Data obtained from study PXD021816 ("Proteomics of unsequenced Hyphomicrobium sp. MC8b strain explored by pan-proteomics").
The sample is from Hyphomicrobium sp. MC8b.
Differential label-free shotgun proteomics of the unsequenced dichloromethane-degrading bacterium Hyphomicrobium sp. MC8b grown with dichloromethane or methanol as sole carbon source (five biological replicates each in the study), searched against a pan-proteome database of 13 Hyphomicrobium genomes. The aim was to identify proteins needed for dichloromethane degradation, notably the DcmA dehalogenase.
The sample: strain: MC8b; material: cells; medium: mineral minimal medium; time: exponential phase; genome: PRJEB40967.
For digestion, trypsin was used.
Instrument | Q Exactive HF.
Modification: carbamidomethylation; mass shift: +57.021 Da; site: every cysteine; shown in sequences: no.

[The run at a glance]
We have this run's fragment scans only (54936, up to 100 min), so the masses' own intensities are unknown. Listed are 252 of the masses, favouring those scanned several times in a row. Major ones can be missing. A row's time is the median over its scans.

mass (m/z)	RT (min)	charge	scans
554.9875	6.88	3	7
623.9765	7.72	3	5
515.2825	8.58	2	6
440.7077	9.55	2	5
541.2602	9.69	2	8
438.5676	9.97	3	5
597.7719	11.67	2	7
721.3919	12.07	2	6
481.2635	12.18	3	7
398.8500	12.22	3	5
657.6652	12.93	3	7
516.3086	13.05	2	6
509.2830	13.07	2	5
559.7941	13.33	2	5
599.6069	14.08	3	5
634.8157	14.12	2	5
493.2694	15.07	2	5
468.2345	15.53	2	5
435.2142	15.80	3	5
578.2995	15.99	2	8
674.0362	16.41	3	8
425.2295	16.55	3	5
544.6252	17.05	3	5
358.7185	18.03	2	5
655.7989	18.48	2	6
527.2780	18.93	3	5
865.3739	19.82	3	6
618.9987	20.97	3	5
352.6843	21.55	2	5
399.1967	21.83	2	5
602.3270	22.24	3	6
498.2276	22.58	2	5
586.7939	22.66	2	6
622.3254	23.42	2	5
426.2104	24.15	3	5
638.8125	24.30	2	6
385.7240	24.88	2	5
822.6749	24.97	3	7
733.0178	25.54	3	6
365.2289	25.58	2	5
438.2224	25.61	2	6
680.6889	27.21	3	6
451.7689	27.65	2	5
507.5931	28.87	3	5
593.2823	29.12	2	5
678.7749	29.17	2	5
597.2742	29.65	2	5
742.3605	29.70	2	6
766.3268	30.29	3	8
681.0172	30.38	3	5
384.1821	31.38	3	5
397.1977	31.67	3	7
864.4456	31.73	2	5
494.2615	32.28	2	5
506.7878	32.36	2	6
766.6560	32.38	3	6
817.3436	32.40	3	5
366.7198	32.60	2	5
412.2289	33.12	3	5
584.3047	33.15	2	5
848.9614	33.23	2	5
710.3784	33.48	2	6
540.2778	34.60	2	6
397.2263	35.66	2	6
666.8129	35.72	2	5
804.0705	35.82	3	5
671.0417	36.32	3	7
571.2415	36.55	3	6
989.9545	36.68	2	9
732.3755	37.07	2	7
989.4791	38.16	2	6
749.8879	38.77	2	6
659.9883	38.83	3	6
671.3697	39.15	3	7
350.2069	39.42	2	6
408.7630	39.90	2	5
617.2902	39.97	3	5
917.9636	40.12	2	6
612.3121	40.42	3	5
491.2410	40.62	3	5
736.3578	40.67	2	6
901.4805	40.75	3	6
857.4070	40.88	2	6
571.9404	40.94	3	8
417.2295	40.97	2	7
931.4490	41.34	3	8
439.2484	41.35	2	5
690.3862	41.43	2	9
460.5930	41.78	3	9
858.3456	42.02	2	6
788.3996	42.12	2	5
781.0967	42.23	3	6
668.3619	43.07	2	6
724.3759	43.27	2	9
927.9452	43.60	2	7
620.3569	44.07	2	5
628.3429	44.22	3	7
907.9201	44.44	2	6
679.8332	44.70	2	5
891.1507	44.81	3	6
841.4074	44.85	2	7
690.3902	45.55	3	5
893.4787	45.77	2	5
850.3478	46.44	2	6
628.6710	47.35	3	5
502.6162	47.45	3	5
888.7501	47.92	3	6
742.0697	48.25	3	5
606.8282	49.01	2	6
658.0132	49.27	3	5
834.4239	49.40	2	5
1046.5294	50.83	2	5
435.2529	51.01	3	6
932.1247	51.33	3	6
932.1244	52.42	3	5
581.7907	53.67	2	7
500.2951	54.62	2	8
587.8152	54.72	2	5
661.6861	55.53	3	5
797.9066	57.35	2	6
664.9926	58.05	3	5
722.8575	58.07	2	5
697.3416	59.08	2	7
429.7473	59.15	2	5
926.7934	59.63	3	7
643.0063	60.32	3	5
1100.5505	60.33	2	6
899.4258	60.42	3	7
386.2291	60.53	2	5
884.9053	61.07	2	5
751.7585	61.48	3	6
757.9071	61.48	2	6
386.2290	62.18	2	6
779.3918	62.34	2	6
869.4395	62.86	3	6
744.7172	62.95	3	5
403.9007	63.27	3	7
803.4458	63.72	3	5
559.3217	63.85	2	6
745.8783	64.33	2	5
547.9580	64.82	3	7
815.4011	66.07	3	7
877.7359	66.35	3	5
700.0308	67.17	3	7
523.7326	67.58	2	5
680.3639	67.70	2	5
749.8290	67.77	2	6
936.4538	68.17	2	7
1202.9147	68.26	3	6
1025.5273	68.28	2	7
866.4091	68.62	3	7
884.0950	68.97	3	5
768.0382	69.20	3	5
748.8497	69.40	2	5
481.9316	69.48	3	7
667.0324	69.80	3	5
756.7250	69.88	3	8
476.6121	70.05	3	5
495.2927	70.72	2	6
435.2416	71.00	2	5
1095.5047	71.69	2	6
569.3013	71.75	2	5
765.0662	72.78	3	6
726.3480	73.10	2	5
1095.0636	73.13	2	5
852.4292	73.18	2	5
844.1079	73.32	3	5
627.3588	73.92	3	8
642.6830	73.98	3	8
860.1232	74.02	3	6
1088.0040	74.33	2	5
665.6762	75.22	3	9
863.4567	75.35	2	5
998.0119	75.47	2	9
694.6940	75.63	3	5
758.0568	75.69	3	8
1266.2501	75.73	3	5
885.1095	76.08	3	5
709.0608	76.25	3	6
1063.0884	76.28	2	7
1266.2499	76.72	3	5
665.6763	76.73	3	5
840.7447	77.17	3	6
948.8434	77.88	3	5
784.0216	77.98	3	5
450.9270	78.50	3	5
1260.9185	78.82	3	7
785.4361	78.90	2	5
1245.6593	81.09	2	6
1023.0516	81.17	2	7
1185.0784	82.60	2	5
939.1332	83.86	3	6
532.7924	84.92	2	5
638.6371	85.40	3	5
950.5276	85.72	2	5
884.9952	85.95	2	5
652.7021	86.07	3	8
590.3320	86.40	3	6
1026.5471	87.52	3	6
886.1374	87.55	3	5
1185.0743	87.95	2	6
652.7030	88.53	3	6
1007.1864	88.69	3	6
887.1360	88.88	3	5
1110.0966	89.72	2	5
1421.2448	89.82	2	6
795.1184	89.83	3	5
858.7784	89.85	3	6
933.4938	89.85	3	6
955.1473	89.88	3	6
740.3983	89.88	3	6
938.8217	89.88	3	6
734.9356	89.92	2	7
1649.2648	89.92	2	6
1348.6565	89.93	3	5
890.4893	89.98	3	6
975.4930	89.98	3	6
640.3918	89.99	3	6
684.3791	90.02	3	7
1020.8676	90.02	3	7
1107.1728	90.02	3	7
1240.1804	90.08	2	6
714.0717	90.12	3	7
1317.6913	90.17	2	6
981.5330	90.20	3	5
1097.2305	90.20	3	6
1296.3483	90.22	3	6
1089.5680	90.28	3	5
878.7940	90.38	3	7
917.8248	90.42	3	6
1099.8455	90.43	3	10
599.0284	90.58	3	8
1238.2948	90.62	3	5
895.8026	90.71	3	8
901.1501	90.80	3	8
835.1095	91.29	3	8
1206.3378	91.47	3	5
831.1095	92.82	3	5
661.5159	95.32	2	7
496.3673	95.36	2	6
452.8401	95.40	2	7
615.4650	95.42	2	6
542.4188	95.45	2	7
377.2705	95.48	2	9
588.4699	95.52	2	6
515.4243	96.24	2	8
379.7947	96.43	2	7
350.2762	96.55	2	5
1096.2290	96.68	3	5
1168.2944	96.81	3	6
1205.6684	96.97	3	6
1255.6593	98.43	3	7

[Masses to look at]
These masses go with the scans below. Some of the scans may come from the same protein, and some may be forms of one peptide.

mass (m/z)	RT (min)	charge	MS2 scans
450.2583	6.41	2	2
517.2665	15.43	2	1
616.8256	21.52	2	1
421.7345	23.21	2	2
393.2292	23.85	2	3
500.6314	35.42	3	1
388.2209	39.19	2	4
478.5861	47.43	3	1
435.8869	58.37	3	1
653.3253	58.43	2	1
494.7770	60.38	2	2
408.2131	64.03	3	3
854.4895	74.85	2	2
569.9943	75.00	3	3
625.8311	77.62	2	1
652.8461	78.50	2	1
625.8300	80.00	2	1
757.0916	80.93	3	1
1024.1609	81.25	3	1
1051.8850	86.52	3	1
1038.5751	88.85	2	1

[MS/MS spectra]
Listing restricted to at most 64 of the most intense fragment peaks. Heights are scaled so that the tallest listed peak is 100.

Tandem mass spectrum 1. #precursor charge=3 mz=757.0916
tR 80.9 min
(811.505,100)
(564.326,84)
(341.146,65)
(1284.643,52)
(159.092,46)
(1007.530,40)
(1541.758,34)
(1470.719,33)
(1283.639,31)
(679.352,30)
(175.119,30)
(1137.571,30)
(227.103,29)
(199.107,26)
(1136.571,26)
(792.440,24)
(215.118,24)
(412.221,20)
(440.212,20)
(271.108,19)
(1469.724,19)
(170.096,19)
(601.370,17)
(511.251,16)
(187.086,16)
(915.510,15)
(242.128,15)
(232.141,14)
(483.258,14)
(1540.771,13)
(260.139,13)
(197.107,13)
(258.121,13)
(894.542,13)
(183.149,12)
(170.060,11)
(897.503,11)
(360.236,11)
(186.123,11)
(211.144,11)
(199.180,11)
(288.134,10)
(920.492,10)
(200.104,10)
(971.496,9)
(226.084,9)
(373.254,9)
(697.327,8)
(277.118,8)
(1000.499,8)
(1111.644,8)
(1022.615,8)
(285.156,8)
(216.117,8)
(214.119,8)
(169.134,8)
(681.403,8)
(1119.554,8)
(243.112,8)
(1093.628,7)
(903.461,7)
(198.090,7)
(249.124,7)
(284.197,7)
Proposed peptide: LIGLHFFSPVAQM(ox)PLVEVVR selected as M+1
Conf.: 90%
Source protein: enoyl-CoA hydratase (SAMN04488557_4121, A0A1I7NWQ2, Hyphomicrobium facile)
Identified fragments: y7 at 811.505, y1 at 175.119, y5 at 601.370, b8 at 915.510, y8-CH4SO at 894.542, b8-H2O at 897.503, a2 at 199.180, y3 at 373.254, b10 at 1111.644, b6 at 681.403, b10-H2O at 1093.628, b3 at 284.197

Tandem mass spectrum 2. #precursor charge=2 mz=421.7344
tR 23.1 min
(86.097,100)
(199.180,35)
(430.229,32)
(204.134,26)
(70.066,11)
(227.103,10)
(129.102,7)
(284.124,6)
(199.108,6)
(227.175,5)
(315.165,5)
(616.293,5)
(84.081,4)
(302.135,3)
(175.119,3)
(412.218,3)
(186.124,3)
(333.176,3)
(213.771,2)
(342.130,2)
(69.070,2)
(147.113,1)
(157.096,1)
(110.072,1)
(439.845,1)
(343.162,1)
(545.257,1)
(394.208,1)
Proposed peptide: LIADPEGK
Conf.: 99%
Source protein: enoyl-CoA hydratase (SAMN04488557_4121, A0A1I7NWQ2, Hyphomicrobium facile)
Identified fragments: immonium L/I at 86.097, a2 at 199.180, y4 at 430.229, y2 at 204.134, immonium P at 70.066, PE internal at 227.103, y1-H2O at 129.102, ADP internal at 284.124, PE-CO internal at 199.108, b2 at 227.175, y3-H2O at 315.165, y6 at 616.293, immonium K-NH3 at 84.081, y4-H2O at 412.218, y2-H2O at 186.124, y3 at 333.176, DPE internal at 342.130, y1 at 147.113, y5 at 545.257

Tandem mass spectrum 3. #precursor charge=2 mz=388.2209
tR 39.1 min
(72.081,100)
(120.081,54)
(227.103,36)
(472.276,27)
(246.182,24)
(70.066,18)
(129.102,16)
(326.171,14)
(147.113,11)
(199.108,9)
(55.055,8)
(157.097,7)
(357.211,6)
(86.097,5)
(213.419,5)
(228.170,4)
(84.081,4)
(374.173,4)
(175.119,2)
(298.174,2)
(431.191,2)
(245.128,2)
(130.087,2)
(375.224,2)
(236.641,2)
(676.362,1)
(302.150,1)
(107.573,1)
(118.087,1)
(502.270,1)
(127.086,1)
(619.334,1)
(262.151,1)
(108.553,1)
Proposed peptide: VGFPEVK
Conf.: 99%
Source protein: enoyl-CoA hydratase (SAMN04488557_4121, A0A1I7NWQ2, Hyphomicrobium facile)
Identified fragments: immonium V at 72.081, immonium F at 120.081, PE internal at 227.103, y4 at 472.276, y2 at 246.182, immonium P at 70.066, a2 at 129.102, PEV internal at 326.171, y1 at 147.113, PE-CO internal at 199.108, b2 at 157.097, y3-H2O at 357.211, y2-H2O at 228.170, immonium K-NH3 at 84.081, FPE internal at 374.173, GFPE internal at 431.191, FP internal at 245.128, y1-NH3 at 130.087, y3 at 375.224, y4^2+ at 236.641, y6 at 676.362, GFP internal at 302.150

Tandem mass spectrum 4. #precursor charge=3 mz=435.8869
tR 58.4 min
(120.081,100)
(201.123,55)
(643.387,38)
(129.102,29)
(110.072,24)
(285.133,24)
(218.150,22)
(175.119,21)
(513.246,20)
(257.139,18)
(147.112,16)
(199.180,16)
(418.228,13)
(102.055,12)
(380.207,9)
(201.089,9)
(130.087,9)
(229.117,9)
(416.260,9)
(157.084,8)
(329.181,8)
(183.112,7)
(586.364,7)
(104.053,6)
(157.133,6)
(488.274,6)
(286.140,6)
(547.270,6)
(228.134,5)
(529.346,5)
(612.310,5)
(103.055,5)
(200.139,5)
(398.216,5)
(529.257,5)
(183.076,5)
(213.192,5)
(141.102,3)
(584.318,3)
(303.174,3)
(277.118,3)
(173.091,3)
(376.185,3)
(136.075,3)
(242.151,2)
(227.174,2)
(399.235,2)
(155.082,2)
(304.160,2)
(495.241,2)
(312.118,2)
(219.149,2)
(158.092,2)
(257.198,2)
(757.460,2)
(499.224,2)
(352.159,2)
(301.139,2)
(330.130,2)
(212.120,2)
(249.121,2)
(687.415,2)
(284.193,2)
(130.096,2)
Proposed peptide: HFIDVFEAEAK
Conf.: 99%
Source protein: GMP synthase [glutamine-hydrolyzing] (guaA, A0A1I7NJM1, Hyphomicrobium facile)
Identified fragments: immonium F at 120.081, y2-NH3 at 201.123, y1-H2O at 129.102, immonium H at 110.072, b2 at 285.133, y2 at 218.150, b4 at 513.246, a2 at 257.139, y1 at 147.112, y4 at 418.228, immonium E at 102.055, b3-H2O at 380.207, y1-NH3 at 130.087, ID internal at 229.117, y3-H2O at 329.181, y5 at 547.270, b5 at 612.310, y2-H2O at 200.139, b3 at 398.216, y5-H2O at 529.257, a5 at 584.318, FE internal at 277.118, FID internal at 376.185, EAE-H2O internal at 312.118, EAE internal at 330.130, FE-CO internal at 249.121

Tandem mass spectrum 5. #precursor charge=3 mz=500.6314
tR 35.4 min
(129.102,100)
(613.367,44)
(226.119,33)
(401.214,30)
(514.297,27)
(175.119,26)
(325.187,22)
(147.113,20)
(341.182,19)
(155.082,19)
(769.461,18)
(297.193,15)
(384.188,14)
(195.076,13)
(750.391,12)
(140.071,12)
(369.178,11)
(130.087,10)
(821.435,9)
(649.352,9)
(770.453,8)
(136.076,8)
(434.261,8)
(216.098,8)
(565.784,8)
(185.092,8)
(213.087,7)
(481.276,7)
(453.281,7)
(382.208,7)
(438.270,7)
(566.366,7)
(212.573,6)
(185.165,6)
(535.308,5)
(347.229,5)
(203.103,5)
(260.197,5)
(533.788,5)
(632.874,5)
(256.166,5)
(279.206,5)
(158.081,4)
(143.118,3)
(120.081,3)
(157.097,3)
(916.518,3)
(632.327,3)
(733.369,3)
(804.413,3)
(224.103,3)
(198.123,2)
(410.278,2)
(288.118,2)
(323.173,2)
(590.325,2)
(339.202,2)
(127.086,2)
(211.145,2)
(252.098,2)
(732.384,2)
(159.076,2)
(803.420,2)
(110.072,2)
Proposed peptide: IKPGAVLATNTSSLK
Conf.: 99%
Source protein: enoyl-CoA hydratase (SAMN04488557_4121, A0A1I7NWQ2, Hyphomicrobium facile)
Identified fragments: y1-H2O at 129.102, y1 at 147.113, y1-NH3 at 130.087, y8 at 821.435, y6 at 649.352, y4 at 434.261, b6 at 566.366, y5 at 535.308, y3 at 347.229, y2 at 260.197, y9-H2O at 916.518, y6-NH3 at 632.327, y7-NH3 at 733.369, y8-NH3 at 804.413, y7-H2O at 732.384, y8-H2O at 803.420

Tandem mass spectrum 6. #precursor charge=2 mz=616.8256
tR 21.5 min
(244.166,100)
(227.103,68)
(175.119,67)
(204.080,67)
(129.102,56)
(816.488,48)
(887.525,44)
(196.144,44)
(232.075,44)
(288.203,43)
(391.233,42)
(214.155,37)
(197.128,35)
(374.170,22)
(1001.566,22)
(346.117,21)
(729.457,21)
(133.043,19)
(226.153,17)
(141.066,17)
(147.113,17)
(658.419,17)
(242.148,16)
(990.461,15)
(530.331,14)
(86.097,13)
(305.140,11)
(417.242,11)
Proposed peptide: CANASAKVE(me)LR
Conf.: 60%
Next best: CANASAK(me)VELR, 20%; other, 20%
Source protein: Uncharacterized protein (SAMN04488557_0807, A0A1I7MYW1, Hyphomicrobium facile), if the peptide is right
Identified fragments (best match): y1 at 175.119, a2 at 204.080, y7 at 816.488, y8 at 887.525, b2 at 232.075, y2 at 288.203, y9 at 1001.566, b3 at 346.117, y6 at 729.457, a1 at 133.043, y5 at 658.419, y4 at 530.331, immonium L/I at 86.097

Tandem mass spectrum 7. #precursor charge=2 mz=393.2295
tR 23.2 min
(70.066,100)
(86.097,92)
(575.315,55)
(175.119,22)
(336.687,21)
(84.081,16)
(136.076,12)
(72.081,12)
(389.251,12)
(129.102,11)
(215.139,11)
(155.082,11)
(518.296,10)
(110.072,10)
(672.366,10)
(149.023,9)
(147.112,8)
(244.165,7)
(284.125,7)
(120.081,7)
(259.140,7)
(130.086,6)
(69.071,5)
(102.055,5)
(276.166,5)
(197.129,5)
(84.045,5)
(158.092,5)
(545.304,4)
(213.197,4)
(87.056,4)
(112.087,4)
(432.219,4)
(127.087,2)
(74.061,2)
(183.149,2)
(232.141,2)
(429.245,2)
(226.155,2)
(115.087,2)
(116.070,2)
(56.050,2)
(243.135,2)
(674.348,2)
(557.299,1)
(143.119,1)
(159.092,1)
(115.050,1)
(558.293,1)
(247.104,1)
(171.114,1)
Proposed peptide: IPGEITR
Conf.: 99%
Source protein: GMP synthase [glutamine-hydrolyzing] (guaA, A0A1I7NJM1, Hyphomicrobium facile)
Identified fragments: immonium P at 70.066, immonium L/I at 86.097, y5 at 575.315, y1 at 175.119, y6^2+ at 336.687, y3 at 389.251, IT internal at 215.139, PG internal at 155.082, y4 at 518.296, y6 at 672.366, PGE internal at 284.125, y2-NH3 at 259.140, immonium E at 102.055, y2 at 276.166, IT-H2O internal at 197.129, immonium E-H2O at 84.045, y1-NH3 at 158.092, immonium R-NH3 at 112.087, PG-CO internal at 127.087, immonium T at 74.061, a2 at 183.149, EI internal at 243.135, y5-H2O at 557.299, y5-NH3 at 558.293

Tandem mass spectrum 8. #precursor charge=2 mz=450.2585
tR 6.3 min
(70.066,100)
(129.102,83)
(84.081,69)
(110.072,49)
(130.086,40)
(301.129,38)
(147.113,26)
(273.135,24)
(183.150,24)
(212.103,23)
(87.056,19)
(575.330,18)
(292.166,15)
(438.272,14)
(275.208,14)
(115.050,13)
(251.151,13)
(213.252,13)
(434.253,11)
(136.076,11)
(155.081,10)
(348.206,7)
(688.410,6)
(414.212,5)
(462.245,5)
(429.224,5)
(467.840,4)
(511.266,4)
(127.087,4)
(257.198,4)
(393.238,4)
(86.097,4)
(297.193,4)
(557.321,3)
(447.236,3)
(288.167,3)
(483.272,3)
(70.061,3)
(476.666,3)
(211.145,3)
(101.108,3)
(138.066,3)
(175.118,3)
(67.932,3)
Proposed peptide: GGPLHYKK
Conf.: 99%
Source protein: enoyl-CoA hydratase (SAMN04488557_4121, A0A1I7NWQ2, Hyphomicrobium facile)
Identified fragments: immonium P at 70.066, y1-H2O at 129.102, immonium K-NH3 at 84.081, immonium H at 110.072, y1-NH3 at 130.086, HY internal at 301.129, y1 at 147.113, HY-CO internal at 273.135, PL-CO internal at 183.150, b3 at 212.103, a2 at 87.056, y4 at 575.330, YK internal at 292.166, y3 at 438.272, y2 at 275.208, b2 at 115.050, LH internal at 251.151, a5 at 434.253, immonium Y at 136.076, GP internal at 155.081, y5 at 688.410, LHY internal at 414.212, b5 at 462.245, HYK internal at 429.224, PLHY internal at 511.266, GP-CO internal at 127.087, y2-H2O at 257.198, y6^2+ at 393.238, immonium L/I at 86.097, y4-H2O at 557.321, y4^2+ at 288.167, PL internal at 211.145, immonium K at 101.108

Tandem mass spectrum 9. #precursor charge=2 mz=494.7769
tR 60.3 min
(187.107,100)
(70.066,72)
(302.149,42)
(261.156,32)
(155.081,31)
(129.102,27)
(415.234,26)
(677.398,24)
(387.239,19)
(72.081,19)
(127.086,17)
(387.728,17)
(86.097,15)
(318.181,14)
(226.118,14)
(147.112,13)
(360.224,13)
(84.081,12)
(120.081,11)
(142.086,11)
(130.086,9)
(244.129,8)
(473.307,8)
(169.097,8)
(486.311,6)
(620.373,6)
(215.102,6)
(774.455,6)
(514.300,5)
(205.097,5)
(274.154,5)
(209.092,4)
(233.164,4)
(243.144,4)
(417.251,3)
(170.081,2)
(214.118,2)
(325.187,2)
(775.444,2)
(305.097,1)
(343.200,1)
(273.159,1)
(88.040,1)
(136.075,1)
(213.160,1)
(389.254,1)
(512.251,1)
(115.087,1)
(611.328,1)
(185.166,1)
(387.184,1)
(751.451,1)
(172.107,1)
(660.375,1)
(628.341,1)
Proposed peptide: DVPGFLVNK
Conf.: 99%
Source protein: enoyl-CoA hydratase (SAMN04488557_4121, A0A1I7NWQ2, Hyphomicrobium facile)
Identified fragments: a2 at 187.107, immonium P at 70.066, PGF internal at 302.149, y2 at 261.156, PG internal at 155.081, y1-H2O at 129.102, PGFL internal at 415.234, y6 at 677.398, immonium V at 72.081, PG-CO internal at 127.086, y7^2+ at 387.728, immonium L/I at 86.097, GFL internal at 318.181, y1 at 147.112, y3 at 360.224, immonium K-NH3 at 84.081, immonium F at 120.081, y1-NH3 at 130.086, y2-NH3 at 244.129, y4 at 473.307, y5 at 620.373, b2 at 215.102, y7 at 774.455, PGFLV internal at 514.300, GF internal at 205.097, y2-H2O at 243.144, GFLV internal at 417.251, VN internal at 214.118, y3-NH3 at 343.200, a1 at 88.040, LV internal at 213.160, LV-CO internal at 185.166, y6-NH3 at 660.375, PGFLVN internal at 628.341

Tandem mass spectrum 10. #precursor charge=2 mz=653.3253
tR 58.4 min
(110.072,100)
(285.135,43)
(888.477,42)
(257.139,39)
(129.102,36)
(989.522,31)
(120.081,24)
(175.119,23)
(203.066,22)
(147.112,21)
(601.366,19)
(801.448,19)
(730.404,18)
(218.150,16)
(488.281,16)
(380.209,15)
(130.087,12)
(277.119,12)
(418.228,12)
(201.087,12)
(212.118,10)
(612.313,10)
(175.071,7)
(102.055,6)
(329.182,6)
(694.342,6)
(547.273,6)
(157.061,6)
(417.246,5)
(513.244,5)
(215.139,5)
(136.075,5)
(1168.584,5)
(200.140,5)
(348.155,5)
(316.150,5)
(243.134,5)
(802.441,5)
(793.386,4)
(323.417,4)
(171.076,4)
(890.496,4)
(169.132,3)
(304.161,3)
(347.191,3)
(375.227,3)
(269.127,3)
The same neutral mass as scan 4, at another charge and at about the same time. Recurring here: scan 4's b2, b4, b5, y1, y2, y4 and y5.
Proposed peptide: HFIDVFEAEAK
Conf.: 99%
Source protein: GMP synthase [glutamine-hydrolyzing] (guaA, A0A1I7NJM1, Hyphomicrobium facile)
Identified fragments: immonium H at 110.072, b2 at 285.135, a2 at 257.139, y1-H2O at 129.102, immonium F at 120.081, y1 at 147.112, y2 at 218.150, b3-H2O at 380.209, y1-NH3 at 130.087, FE internal at 277.119, y4 at 418.228, EA internal at 201.087, b5 at 612.313, immonium E at 102.055, y3-H2O at 329.182, y6 at 694.342, y5 at 547.273, b4 at 513.244, y10 at 1168.584, y2-H2O at 200.140, FEA internal at 348.155, y3 at 347.191
Probable second peptide in the scan: SDLTSAELALER (2+), giving y1 at 175.119, b2 at 203.066, y2 at 304.161, b3 at 316.150, y3 at 417.246, y4 at 488.281, y5 at 601.366, y6 at 730.404, y7 at 801.448, y8 at 888.477, y9 at 989.522

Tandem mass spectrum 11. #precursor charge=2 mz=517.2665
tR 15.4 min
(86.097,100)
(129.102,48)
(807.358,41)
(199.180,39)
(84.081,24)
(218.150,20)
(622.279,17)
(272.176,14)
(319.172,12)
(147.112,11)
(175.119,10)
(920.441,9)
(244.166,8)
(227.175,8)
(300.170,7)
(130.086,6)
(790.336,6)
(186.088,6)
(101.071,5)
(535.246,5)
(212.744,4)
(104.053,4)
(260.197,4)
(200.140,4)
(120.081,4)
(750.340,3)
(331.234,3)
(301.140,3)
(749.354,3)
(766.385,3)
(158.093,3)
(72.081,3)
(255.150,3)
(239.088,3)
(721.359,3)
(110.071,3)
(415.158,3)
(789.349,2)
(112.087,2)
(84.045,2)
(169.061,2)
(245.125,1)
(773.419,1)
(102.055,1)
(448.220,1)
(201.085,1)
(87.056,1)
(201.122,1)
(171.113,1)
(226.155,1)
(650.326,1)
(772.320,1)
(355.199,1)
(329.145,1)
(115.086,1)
Proposed peptide: ILGQSSEGSR
Conf.: 99%
Source protein: enoyl-CoA hydratase (SAMN04488557_4121, A0A1I7NWQ2, Hyphomicrobium facile)
Identified fragments: immonium L/I at 86.097, y8 at 807.358, a2 at 199.180, y6 at 622.279, y3 at 319.172, y1 at 175.119, y9 at 920.441, b2 at 227.175, y8-NH3 at 790.336, GQ internal at 186.088, immonium Q at 101.071, y5 at 535.246, y7 at 750.340, y1-NH3 at 158.093, y8-H2O at 789.349, immonium R-NH3 at 112.087, immonium E-H2O at 84.045, y2-NH3 at 245.125, immonium E at 102.055, y4 at 448.220, LG internal at 171.113

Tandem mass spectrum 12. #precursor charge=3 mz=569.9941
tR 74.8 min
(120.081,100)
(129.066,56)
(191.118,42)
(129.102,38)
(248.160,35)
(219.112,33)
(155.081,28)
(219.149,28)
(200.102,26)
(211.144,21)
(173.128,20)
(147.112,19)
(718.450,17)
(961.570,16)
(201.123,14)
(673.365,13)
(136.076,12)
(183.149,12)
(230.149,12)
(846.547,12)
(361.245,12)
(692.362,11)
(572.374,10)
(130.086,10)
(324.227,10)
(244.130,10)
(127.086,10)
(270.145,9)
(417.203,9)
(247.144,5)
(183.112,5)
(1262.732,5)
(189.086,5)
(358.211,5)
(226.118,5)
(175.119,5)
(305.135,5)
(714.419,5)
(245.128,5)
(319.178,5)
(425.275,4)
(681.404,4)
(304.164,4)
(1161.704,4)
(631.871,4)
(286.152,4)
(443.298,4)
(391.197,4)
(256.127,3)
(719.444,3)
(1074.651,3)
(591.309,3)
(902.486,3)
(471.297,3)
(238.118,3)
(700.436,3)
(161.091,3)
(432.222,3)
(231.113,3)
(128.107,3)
Proposed peptide: unknown

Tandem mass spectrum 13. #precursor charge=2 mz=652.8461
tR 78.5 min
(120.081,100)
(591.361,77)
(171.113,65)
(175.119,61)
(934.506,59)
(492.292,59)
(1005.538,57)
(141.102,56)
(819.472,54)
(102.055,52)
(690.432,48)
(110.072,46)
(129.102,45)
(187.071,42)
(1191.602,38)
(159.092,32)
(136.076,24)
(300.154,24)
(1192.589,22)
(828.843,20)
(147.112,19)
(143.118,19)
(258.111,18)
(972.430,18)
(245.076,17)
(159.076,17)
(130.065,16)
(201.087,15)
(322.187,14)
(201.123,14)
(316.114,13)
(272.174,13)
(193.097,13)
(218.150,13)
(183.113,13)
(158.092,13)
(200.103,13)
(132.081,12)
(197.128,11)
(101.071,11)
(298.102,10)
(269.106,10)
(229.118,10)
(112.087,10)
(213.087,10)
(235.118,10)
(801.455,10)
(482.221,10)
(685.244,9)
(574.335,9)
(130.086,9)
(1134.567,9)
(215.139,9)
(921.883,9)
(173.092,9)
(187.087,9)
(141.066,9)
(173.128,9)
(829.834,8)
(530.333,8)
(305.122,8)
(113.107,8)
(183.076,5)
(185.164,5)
Proposed peptide: LGEADEVVGLFR
Conf.: 99%
Source protein: GMP synthase [glutamine-hydrolyzing] (guaA, A0A1I7NJM1, Hyphomicrobium facile)
Identified fragments: immonium F at 120.081, y5 at 591.361, b2 at 171.113, y1 at 175.119, y8 at 934.506, y4 at 492.292, y9 at 1005.538, y7 at 819.472, immonium E at 102.055, y6 at 690.432, GE internal at 187.071, y11 at 1191.602, b3 at 300.154, a2 at 143.118, DE internal at 245.076, GE-CO internal at 159.076, EA internal at 201.087, y2 at 322.187, EV-CO internal at 201.123, EAD internal at 316.114, y1-NH3 at 158.092, EAD-H2O internal at 298.102, EV internal at 229.118, immonium R-NH3 at 112.087, y7-H2O at 801.455, y5-NH3 at 574.335, y10 at 1134.567, EA-CO internal at 173.092, EA-H2O internal at 183.076

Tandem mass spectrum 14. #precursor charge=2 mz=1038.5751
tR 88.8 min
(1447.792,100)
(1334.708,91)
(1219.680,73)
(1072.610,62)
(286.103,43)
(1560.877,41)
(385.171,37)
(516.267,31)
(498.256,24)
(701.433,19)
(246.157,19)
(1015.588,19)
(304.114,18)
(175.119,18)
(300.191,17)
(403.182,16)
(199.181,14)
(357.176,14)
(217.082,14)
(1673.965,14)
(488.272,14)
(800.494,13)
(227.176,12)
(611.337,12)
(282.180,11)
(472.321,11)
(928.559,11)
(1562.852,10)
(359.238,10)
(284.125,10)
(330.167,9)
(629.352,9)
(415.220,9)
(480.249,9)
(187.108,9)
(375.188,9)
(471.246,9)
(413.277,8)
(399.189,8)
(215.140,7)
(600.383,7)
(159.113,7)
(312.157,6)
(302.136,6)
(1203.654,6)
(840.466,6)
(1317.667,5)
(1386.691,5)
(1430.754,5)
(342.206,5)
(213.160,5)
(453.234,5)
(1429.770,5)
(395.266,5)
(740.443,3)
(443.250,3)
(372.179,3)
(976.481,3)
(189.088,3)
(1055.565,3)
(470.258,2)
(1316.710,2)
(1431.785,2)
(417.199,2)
Proposed peptide: TDSVLIIDFGSQVTQLIAR
Conf.: 99%
Source protein: a variant or close relative of GMP synthase [glutamine-hydrolyzing] (guaA, A0A1I7NJM1, Hyphomicrobium facile)
Identified fragments: y13 at 1447.792, y12 at 1334.708, y11 at 1219.680, y10 at 1072.610, b3-H2O at 286.103, y14 at 1560.877, b4-H2O at 385.171, b5 at 516.267, b5-H2O at 498.256, y6 at 701.433, y2 at 246.157, y9 at 1015.588, b3 at 304.114, y1 at 175.119, SVL internal at 300.191, b4 at 403.182, LI-CO internal at 199.181, b2 at 217.082, y15 at 1673.965, a5 at 488.272, y7 at 800.494, LI internal at 227.176, b6-H2O at 611.337, SVL-H2O internal at 282.180, y4 at 472.321, y8 at 928.559, y3 at 359.238, DSV-H2O internal at 284.125, b6 at 629.352, DSVL internal at 415.220, SV internal at 187.108, a4 at 375.188, SVLI internal at 413.277, y5 at 600.383, SV-CO internal at 159.113, DSV internal at 302.136, y13-NH3 at 1430.754, VL internal at 213.160, y13-H2O at 1429.770, a2 at 189.088

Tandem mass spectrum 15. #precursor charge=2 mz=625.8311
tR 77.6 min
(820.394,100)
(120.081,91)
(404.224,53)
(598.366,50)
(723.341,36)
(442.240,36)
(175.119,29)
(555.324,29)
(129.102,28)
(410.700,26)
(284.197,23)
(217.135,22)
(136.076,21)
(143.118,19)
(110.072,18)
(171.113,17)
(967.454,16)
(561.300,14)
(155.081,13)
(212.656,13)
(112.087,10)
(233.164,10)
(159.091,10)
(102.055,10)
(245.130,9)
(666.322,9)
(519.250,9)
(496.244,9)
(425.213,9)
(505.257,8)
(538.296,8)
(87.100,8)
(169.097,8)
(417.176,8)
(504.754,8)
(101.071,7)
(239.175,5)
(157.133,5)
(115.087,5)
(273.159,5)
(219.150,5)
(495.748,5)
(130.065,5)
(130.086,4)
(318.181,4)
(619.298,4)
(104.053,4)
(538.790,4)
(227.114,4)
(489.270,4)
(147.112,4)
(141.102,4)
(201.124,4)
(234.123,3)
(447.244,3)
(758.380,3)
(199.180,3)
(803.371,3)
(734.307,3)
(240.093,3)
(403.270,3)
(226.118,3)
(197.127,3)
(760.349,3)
Proposed peptide: LGIFPGFN(deam)GTAR
Conf.: 99%
Source protein: enoyl-CoA hydratase (SAMN04488557_4121, A0A1I7NWQ2, Hyphomicrobium facile)
Identified fragments: y8 at 820.394, immonium F at 120.081, y4 at 404.224, y7 at 723.341, y1 at 175.119, y8^2+ at 410.700, b3 at 284.197, FP-CO internal at 217.135, a2 at 143.118, b2 at 171.113, y9 at 967.454, PG internal at 155.081, immonium R-NH3 at 112.087, FP internal at 245.130, y6 at 666.322, y5 at 519.250, PGFN(deam) internal at 417.176, GIF internal at 318.181, y8-NH3 at 803.371

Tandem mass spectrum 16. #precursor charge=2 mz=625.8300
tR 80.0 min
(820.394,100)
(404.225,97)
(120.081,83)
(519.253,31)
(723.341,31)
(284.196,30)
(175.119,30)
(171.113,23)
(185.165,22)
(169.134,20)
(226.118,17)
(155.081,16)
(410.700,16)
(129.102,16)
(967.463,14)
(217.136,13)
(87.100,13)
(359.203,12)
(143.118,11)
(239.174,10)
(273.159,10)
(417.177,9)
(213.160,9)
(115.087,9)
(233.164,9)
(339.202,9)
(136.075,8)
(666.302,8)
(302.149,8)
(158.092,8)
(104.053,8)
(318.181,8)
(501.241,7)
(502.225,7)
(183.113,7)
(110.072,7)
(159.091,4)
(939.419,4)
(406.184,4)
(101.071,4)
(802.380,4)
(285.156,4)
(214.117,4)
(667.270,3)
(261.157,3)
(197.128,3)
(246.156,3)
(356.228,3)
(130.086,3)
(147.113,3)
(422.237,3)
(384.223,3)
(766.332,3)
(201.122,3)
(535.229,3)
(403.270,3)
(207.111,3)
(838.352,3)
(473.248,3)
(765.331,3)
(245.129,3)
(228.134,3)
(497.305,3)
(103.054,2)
Same precursor as scan 15, but 2 min later. Recurring here: that scan's b3, y1, y4, y5, y7, y8, y8^2+ and y9.
Proposed peptide: LGIFPGFN(deam)GTAR
Conf.: 99%
Source protein: enoyl-CoA hydratase (SAMN04488557_4121, A0A1I7NWQ2, Hyphomicrobium facile)
Identified fragments: y8 at 820.394, y4 at 404.225, immonium F at 120.081, y5 at 519.253, y7 at 723.341, b3 at 284.196, y1 at 175.119, b2 at 171.113, PG internal at 155.081, y8^2+ at 410.700, y9 at 967.463, a2 at 143.118, PGFN(deam) internal at 417.177, IF-CO internal at 233.164, FPG internal at 302.149, y1-NH3 at 158.092, GIF internal at 318.181, y5-H2O at 501.241, y5-NH3 at 502.225, y8-H2O at 802.380, IF internal at 261.157, y2 at 246.156, FP internal at 245.129

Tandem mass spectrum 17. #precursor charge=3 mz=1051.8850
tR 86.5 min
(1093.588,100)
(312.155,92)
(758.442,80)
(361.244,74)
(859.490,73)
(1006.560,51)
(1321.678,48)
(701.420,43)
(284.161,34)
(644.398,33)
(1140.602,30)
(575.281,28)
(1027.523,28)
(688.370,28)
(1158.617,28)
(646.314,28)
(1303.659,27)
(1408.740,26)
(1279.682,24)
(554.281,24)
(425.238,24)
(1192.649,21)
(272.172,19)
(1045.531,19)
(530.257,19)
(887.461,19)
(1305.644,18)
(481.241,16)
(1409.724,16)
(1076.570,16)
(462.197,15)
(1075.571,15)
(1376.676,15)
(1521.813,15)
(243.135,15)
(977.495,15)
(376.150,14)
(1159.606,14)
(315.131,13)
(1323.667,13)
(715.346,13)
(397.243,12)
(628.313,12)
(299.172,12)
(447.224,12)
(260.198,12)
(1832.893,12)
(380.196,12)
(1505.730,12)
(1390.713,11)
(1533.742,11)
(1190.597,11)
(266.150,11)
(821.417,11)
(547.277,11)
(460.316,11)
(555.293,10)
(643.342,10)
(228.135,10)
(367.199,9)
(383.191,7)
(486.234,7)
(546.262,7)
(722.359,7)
Proposed peptide: IGGAEFLAQGTLYPDVIESVSFTGGPSVTIK
Conf.: 99%
Source protein: GMP synthase [glutamine-hydrolyzing] (guaA, A0A1I7NJM1, Hyphomicrobium facile)
Identified fragments: y11 at 1093.588, PDV internal at 312.155, y8 at 758.442, y3 at 361.244, y9 at 859.490, y10 at 1006.560, b13 at 1321.678, y7 at 701.420, PSV internal at 284.161, y6 at 644.398, b12-H2O at 1140.602, b6 at 575.281, b11-H2O at 1027.523, b7 at 688.370, b12 at 1158.617, b13-H2O at 1303.659, y14 at 1408.740, y13 at 1279.682, PDVIE internal at 554.281, PDVI internal at 425.238, y12 at 1192.649, b11 at 1045.531, b9 at 887.461, y11-NH3 at 1076.570, y11-H2O at 1075.571, y15 at 1521.813, IE internal at 243.135, YPD internal at 376.150, GGAE internal at 315.131, b4 at 299.172, y2 at 260.198, y14-H2O at 1390.713, b15 at 1533.742, PSV-H2O internal at 266.150, y4 at 460.316, b3 at 228.135

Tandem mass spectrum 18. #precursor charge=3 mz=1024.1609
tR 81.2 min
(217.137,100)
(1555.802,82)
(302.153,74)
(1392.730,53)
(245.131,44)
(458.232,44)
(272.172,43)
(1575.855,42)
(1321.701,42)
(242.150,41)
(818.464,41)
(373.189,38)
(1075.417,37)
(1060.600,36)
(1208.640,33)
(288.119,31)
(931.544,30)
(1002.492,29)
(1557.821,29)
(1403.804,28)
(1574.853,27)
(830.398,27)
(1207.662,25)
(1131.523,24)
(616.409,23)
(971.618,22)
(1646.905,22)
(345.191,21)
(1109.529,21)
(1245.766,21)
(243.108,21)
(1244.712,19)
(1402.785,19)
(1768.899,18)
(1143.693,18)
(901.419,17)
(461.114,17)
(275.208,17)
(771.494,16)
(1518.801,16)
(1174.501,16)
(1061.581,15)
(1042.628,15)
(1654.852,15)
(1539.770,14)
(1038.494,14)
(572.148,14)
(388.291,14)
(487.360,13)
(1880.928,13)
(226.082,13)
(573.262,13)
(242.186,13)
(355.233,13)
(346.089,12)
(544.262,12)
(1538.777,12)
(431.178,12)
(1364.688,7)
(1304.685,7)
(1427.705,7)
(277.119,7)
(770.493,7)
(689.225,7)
Proposed peptide: MLAALEDDDDVQN(deam)VFANFEISDEVLKK selected as M+1
Conf.: 65%
Next best: MLAALEDDDDVQ(deam)NVFANFEISDEVLKK selected as M+1, 15%; MLAALEDDDDVQNVFANFEISDEVLKK selected as M+2, 5%
Identified fragments (best match): a2 at 217.137, y12 at 1392.730, b2 at 245.131, y11 at 1321.701, y7 at 818.464, y9 at 1060.600, y8 at 931.544, y10 at 1207.662, y5 at 616.409, DDDD internal at 461.114, y2 at 275.208, y3 at 388.291, y4 at 487.360, DDD internal at 346.089, SDEV internal at 431.178, y11-NH3 at 1304.685

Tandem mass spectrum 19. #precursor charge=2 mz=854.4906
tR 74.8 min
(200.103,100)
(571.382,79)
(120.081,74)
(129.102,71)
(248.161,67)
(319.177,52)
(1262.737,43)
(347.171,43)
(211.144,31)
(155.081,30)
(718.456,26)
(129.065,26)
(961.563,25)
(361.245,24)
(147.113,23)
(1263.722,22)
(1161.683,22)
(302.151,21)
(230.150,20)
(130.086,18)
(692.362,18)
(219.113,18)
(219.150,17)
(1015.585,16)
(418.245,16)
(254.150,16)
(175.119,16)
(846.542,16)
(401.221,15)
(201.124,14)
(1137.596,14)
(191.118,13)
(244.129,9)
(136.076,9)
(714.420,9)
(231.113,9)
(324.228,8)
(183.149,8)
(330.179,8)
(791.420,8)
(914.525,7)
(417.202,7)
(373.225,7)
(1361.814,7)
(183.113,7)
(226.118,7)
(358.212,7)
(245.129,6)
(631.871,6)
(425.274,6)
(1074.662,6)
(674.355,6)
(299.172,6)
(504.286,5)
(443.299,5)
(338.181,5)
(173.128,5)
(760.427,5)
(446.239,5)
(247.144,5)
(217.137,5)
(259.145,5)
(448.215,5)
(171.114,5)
Proposed peptide: unidentified

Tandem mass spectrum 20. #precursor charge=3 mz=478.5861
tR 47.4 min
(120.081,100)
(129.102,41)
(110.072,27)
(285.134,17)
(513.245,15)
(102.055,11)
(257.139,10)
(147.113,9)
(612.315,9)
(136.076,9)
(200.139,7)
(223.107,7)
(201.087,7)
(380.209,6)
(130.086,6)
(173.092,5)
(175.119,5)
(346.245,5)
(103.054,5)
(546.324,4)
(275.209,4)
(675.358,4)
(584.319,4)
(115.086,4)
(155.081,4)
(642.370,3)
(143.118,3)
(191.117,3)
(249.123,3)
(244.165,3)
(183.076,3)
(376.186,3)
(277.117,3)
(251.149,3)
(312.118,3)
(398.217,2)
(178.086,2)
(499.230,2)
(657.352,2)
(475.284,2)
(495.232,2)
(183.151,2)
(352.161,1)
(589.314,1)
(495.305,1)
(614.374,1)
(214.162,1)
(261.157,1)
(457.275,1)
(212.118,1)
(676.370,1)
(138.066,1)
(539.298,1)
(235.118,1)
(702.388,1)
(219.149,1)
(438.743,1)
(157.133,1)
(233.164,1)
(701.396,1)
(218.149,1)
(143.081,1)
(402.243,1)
Relative to scan 4, this peptide measures about 128.10 Da heavier. Shared peaks include scan 4's b2, b3, b4, b5 and y1. Moved by the same mass: that scan's y2 to 346.245 (y3 here), y4 to 546.324 (y5 here), y5 to 675.358 (y6 here).
Proposed peptide: HFIDVFEAEAKK
Conf.: 99%
Source protein: GMP synthase [glutamine-hydrolyzing] (guaA, A0A1I7NJM1, Hyphomicrobium facile)
Identified fragments: immonium F at 120.081, y1-H2O at 129.102, immonium H at 110.072, b2 at 285.134, b4 at 513.245, immonium E at 102.055, a2 at 257.139, y1 at 147.113, b5 at 612.315, AK internal at 200.139, EA internal at 201.087, b3-H2O at 380.209, y1-NH3 at 130.086, EA-CO internal at 173.092, y3 at 346.245, y5 at 546.324, y2 at 275.209, y6 at 675.358, a5 at 584.319, FE-CO internal at 249.123, EA-H2O internal at 183.076, FID internal at 376.186, FE internal at 277.117, b3 at 398.217, y6-H2O at 657.352, y4 at 475.284, b4-H2O at 495.232, FI internal at 261.157, y4-H2O at 457.275, FI-CO internal at 233.164

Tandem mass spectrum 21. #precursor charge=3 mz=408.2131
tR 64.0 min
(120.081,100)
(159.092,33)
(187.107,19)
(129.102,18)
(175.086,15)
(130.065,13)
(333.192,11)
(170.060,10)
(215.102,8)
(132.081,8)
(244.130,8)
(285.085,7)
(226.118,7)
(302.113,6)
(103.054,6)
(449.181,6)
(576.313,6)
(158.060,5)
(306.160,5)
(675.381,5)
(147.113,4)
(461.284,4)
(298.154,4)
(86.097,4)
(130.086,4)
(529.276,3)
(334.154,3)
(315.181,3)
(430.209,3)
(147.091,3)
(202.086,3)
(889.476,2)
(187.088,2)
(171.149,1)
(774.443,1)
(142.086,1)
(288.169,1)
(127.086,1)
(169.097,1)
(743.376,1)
Proposed peptide: FWDVVDKWK
Conf.: 99%
Identified fragments: immonium F at 120.081, immonium W at 159.092, DV-CO internal at 187.107, y1-H2O at 129.102, y2 at 333.192, DV internal at 215.102, DK internal at 244.130, WD internal at 302.113, b3 at 449.181, y4 at 576.313, a2 at 306.160, y5 at 675.381, y1 at 147.113, y3 at 461.284, y1-NH3 at 130.086, y8-H2O^2+ at 529.276, b2 at 334.154, y2-H2O at 315.181, DKW internal at 430.209, y7 at 889.476, y6 at 774.443

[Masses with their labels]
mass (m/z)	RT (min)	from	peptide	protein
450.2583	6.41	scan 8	GGPLHYKK	enoyl-CoA hydratase (A0A1I7NWQ2)
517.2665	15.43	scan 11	ILGQSSEGSR	enoyl-CoA hydratase (A0A1I7NWQ2)
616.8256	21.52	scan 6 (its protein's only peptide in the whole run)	CANASAKVE(me)LR (uncertain)	Uncharacterized protein (A0A1I7MYW1), if the peptide is right (rests on one peptide)
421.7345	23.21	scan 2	LIADPEGK	enoyl-CoA hydratase (A0A1I7NWQ2)
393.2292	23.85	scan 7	IPGEITR	guaA
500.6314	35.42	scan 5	IKPGAVLATNTSSLK	enoyl-CoA hydratase (A0A1I7NWQ2)
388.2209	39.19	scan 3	VGFPEVK	enoyl-CoA hydratase (A0A1I7NWQ2)
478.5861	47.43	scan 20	HFIDVFEAEAKK	guaA
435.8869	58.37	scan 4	HFIDVFEAEAK	guaA
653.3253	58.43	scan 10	HFIDVFEAEAK	guaA
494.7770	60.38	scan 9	DVPGFLVNK	enoyl-CoA hydratase (A0A1I7NWQ2)
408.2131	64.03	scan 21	FWDVVDKWK	-
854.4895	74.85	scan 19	unknown	-
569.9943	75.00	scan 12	unknown	-
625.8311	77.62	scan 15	LGIFPGFN(deam)GTAR	enoyl-CoA hydratase (A0A1I7NWQ2)
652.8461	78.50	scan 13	LGEADEVVGLFR	guaA
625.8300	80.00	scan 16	LGIFPGFN(deam)GTAR	enoyl-CoA hydratase (A0A1I7NWQ2)
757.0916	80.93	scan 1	LIGLHFFSPVAQM(ox)PLVEVVR selected as M+1	enoyl-CoA hydratase (A0A1I7NWQ2)
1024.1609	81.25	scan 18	MLAALEDDDDVQN(deam)VFANFEISDEVLKK selected as M+1 (uncertain)	-
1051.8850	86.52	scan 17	IGGAEFLAQGTLYPDVIESVSFTGGPSVTIK	guaA
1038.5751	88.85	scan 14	TDSVLIIDFGSQVTQLIAR	a variant or close relative of guaA

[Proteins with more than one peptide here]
- Scans 1, 2, 3, 5, 8, 9, 11, 15 and 16: 8 peptides of enoyl-CoA hydratase (SAMN04488557_4121, A0A1I7NWQ2, Hyphomicrobium facile). These scans cover residues 148-166, 383-390, 420-434, 448-467, 495-503, 556-565 and 648-655 of its 673 residues.
- Scans 4, 7, 10, 13, 14, 17 and 20: 6 peptides of GMP synthase [glutamine-hydrolyzing] (guaA, A0A1I7NJM1, Hyphomicrobium facile) or of its close relatives.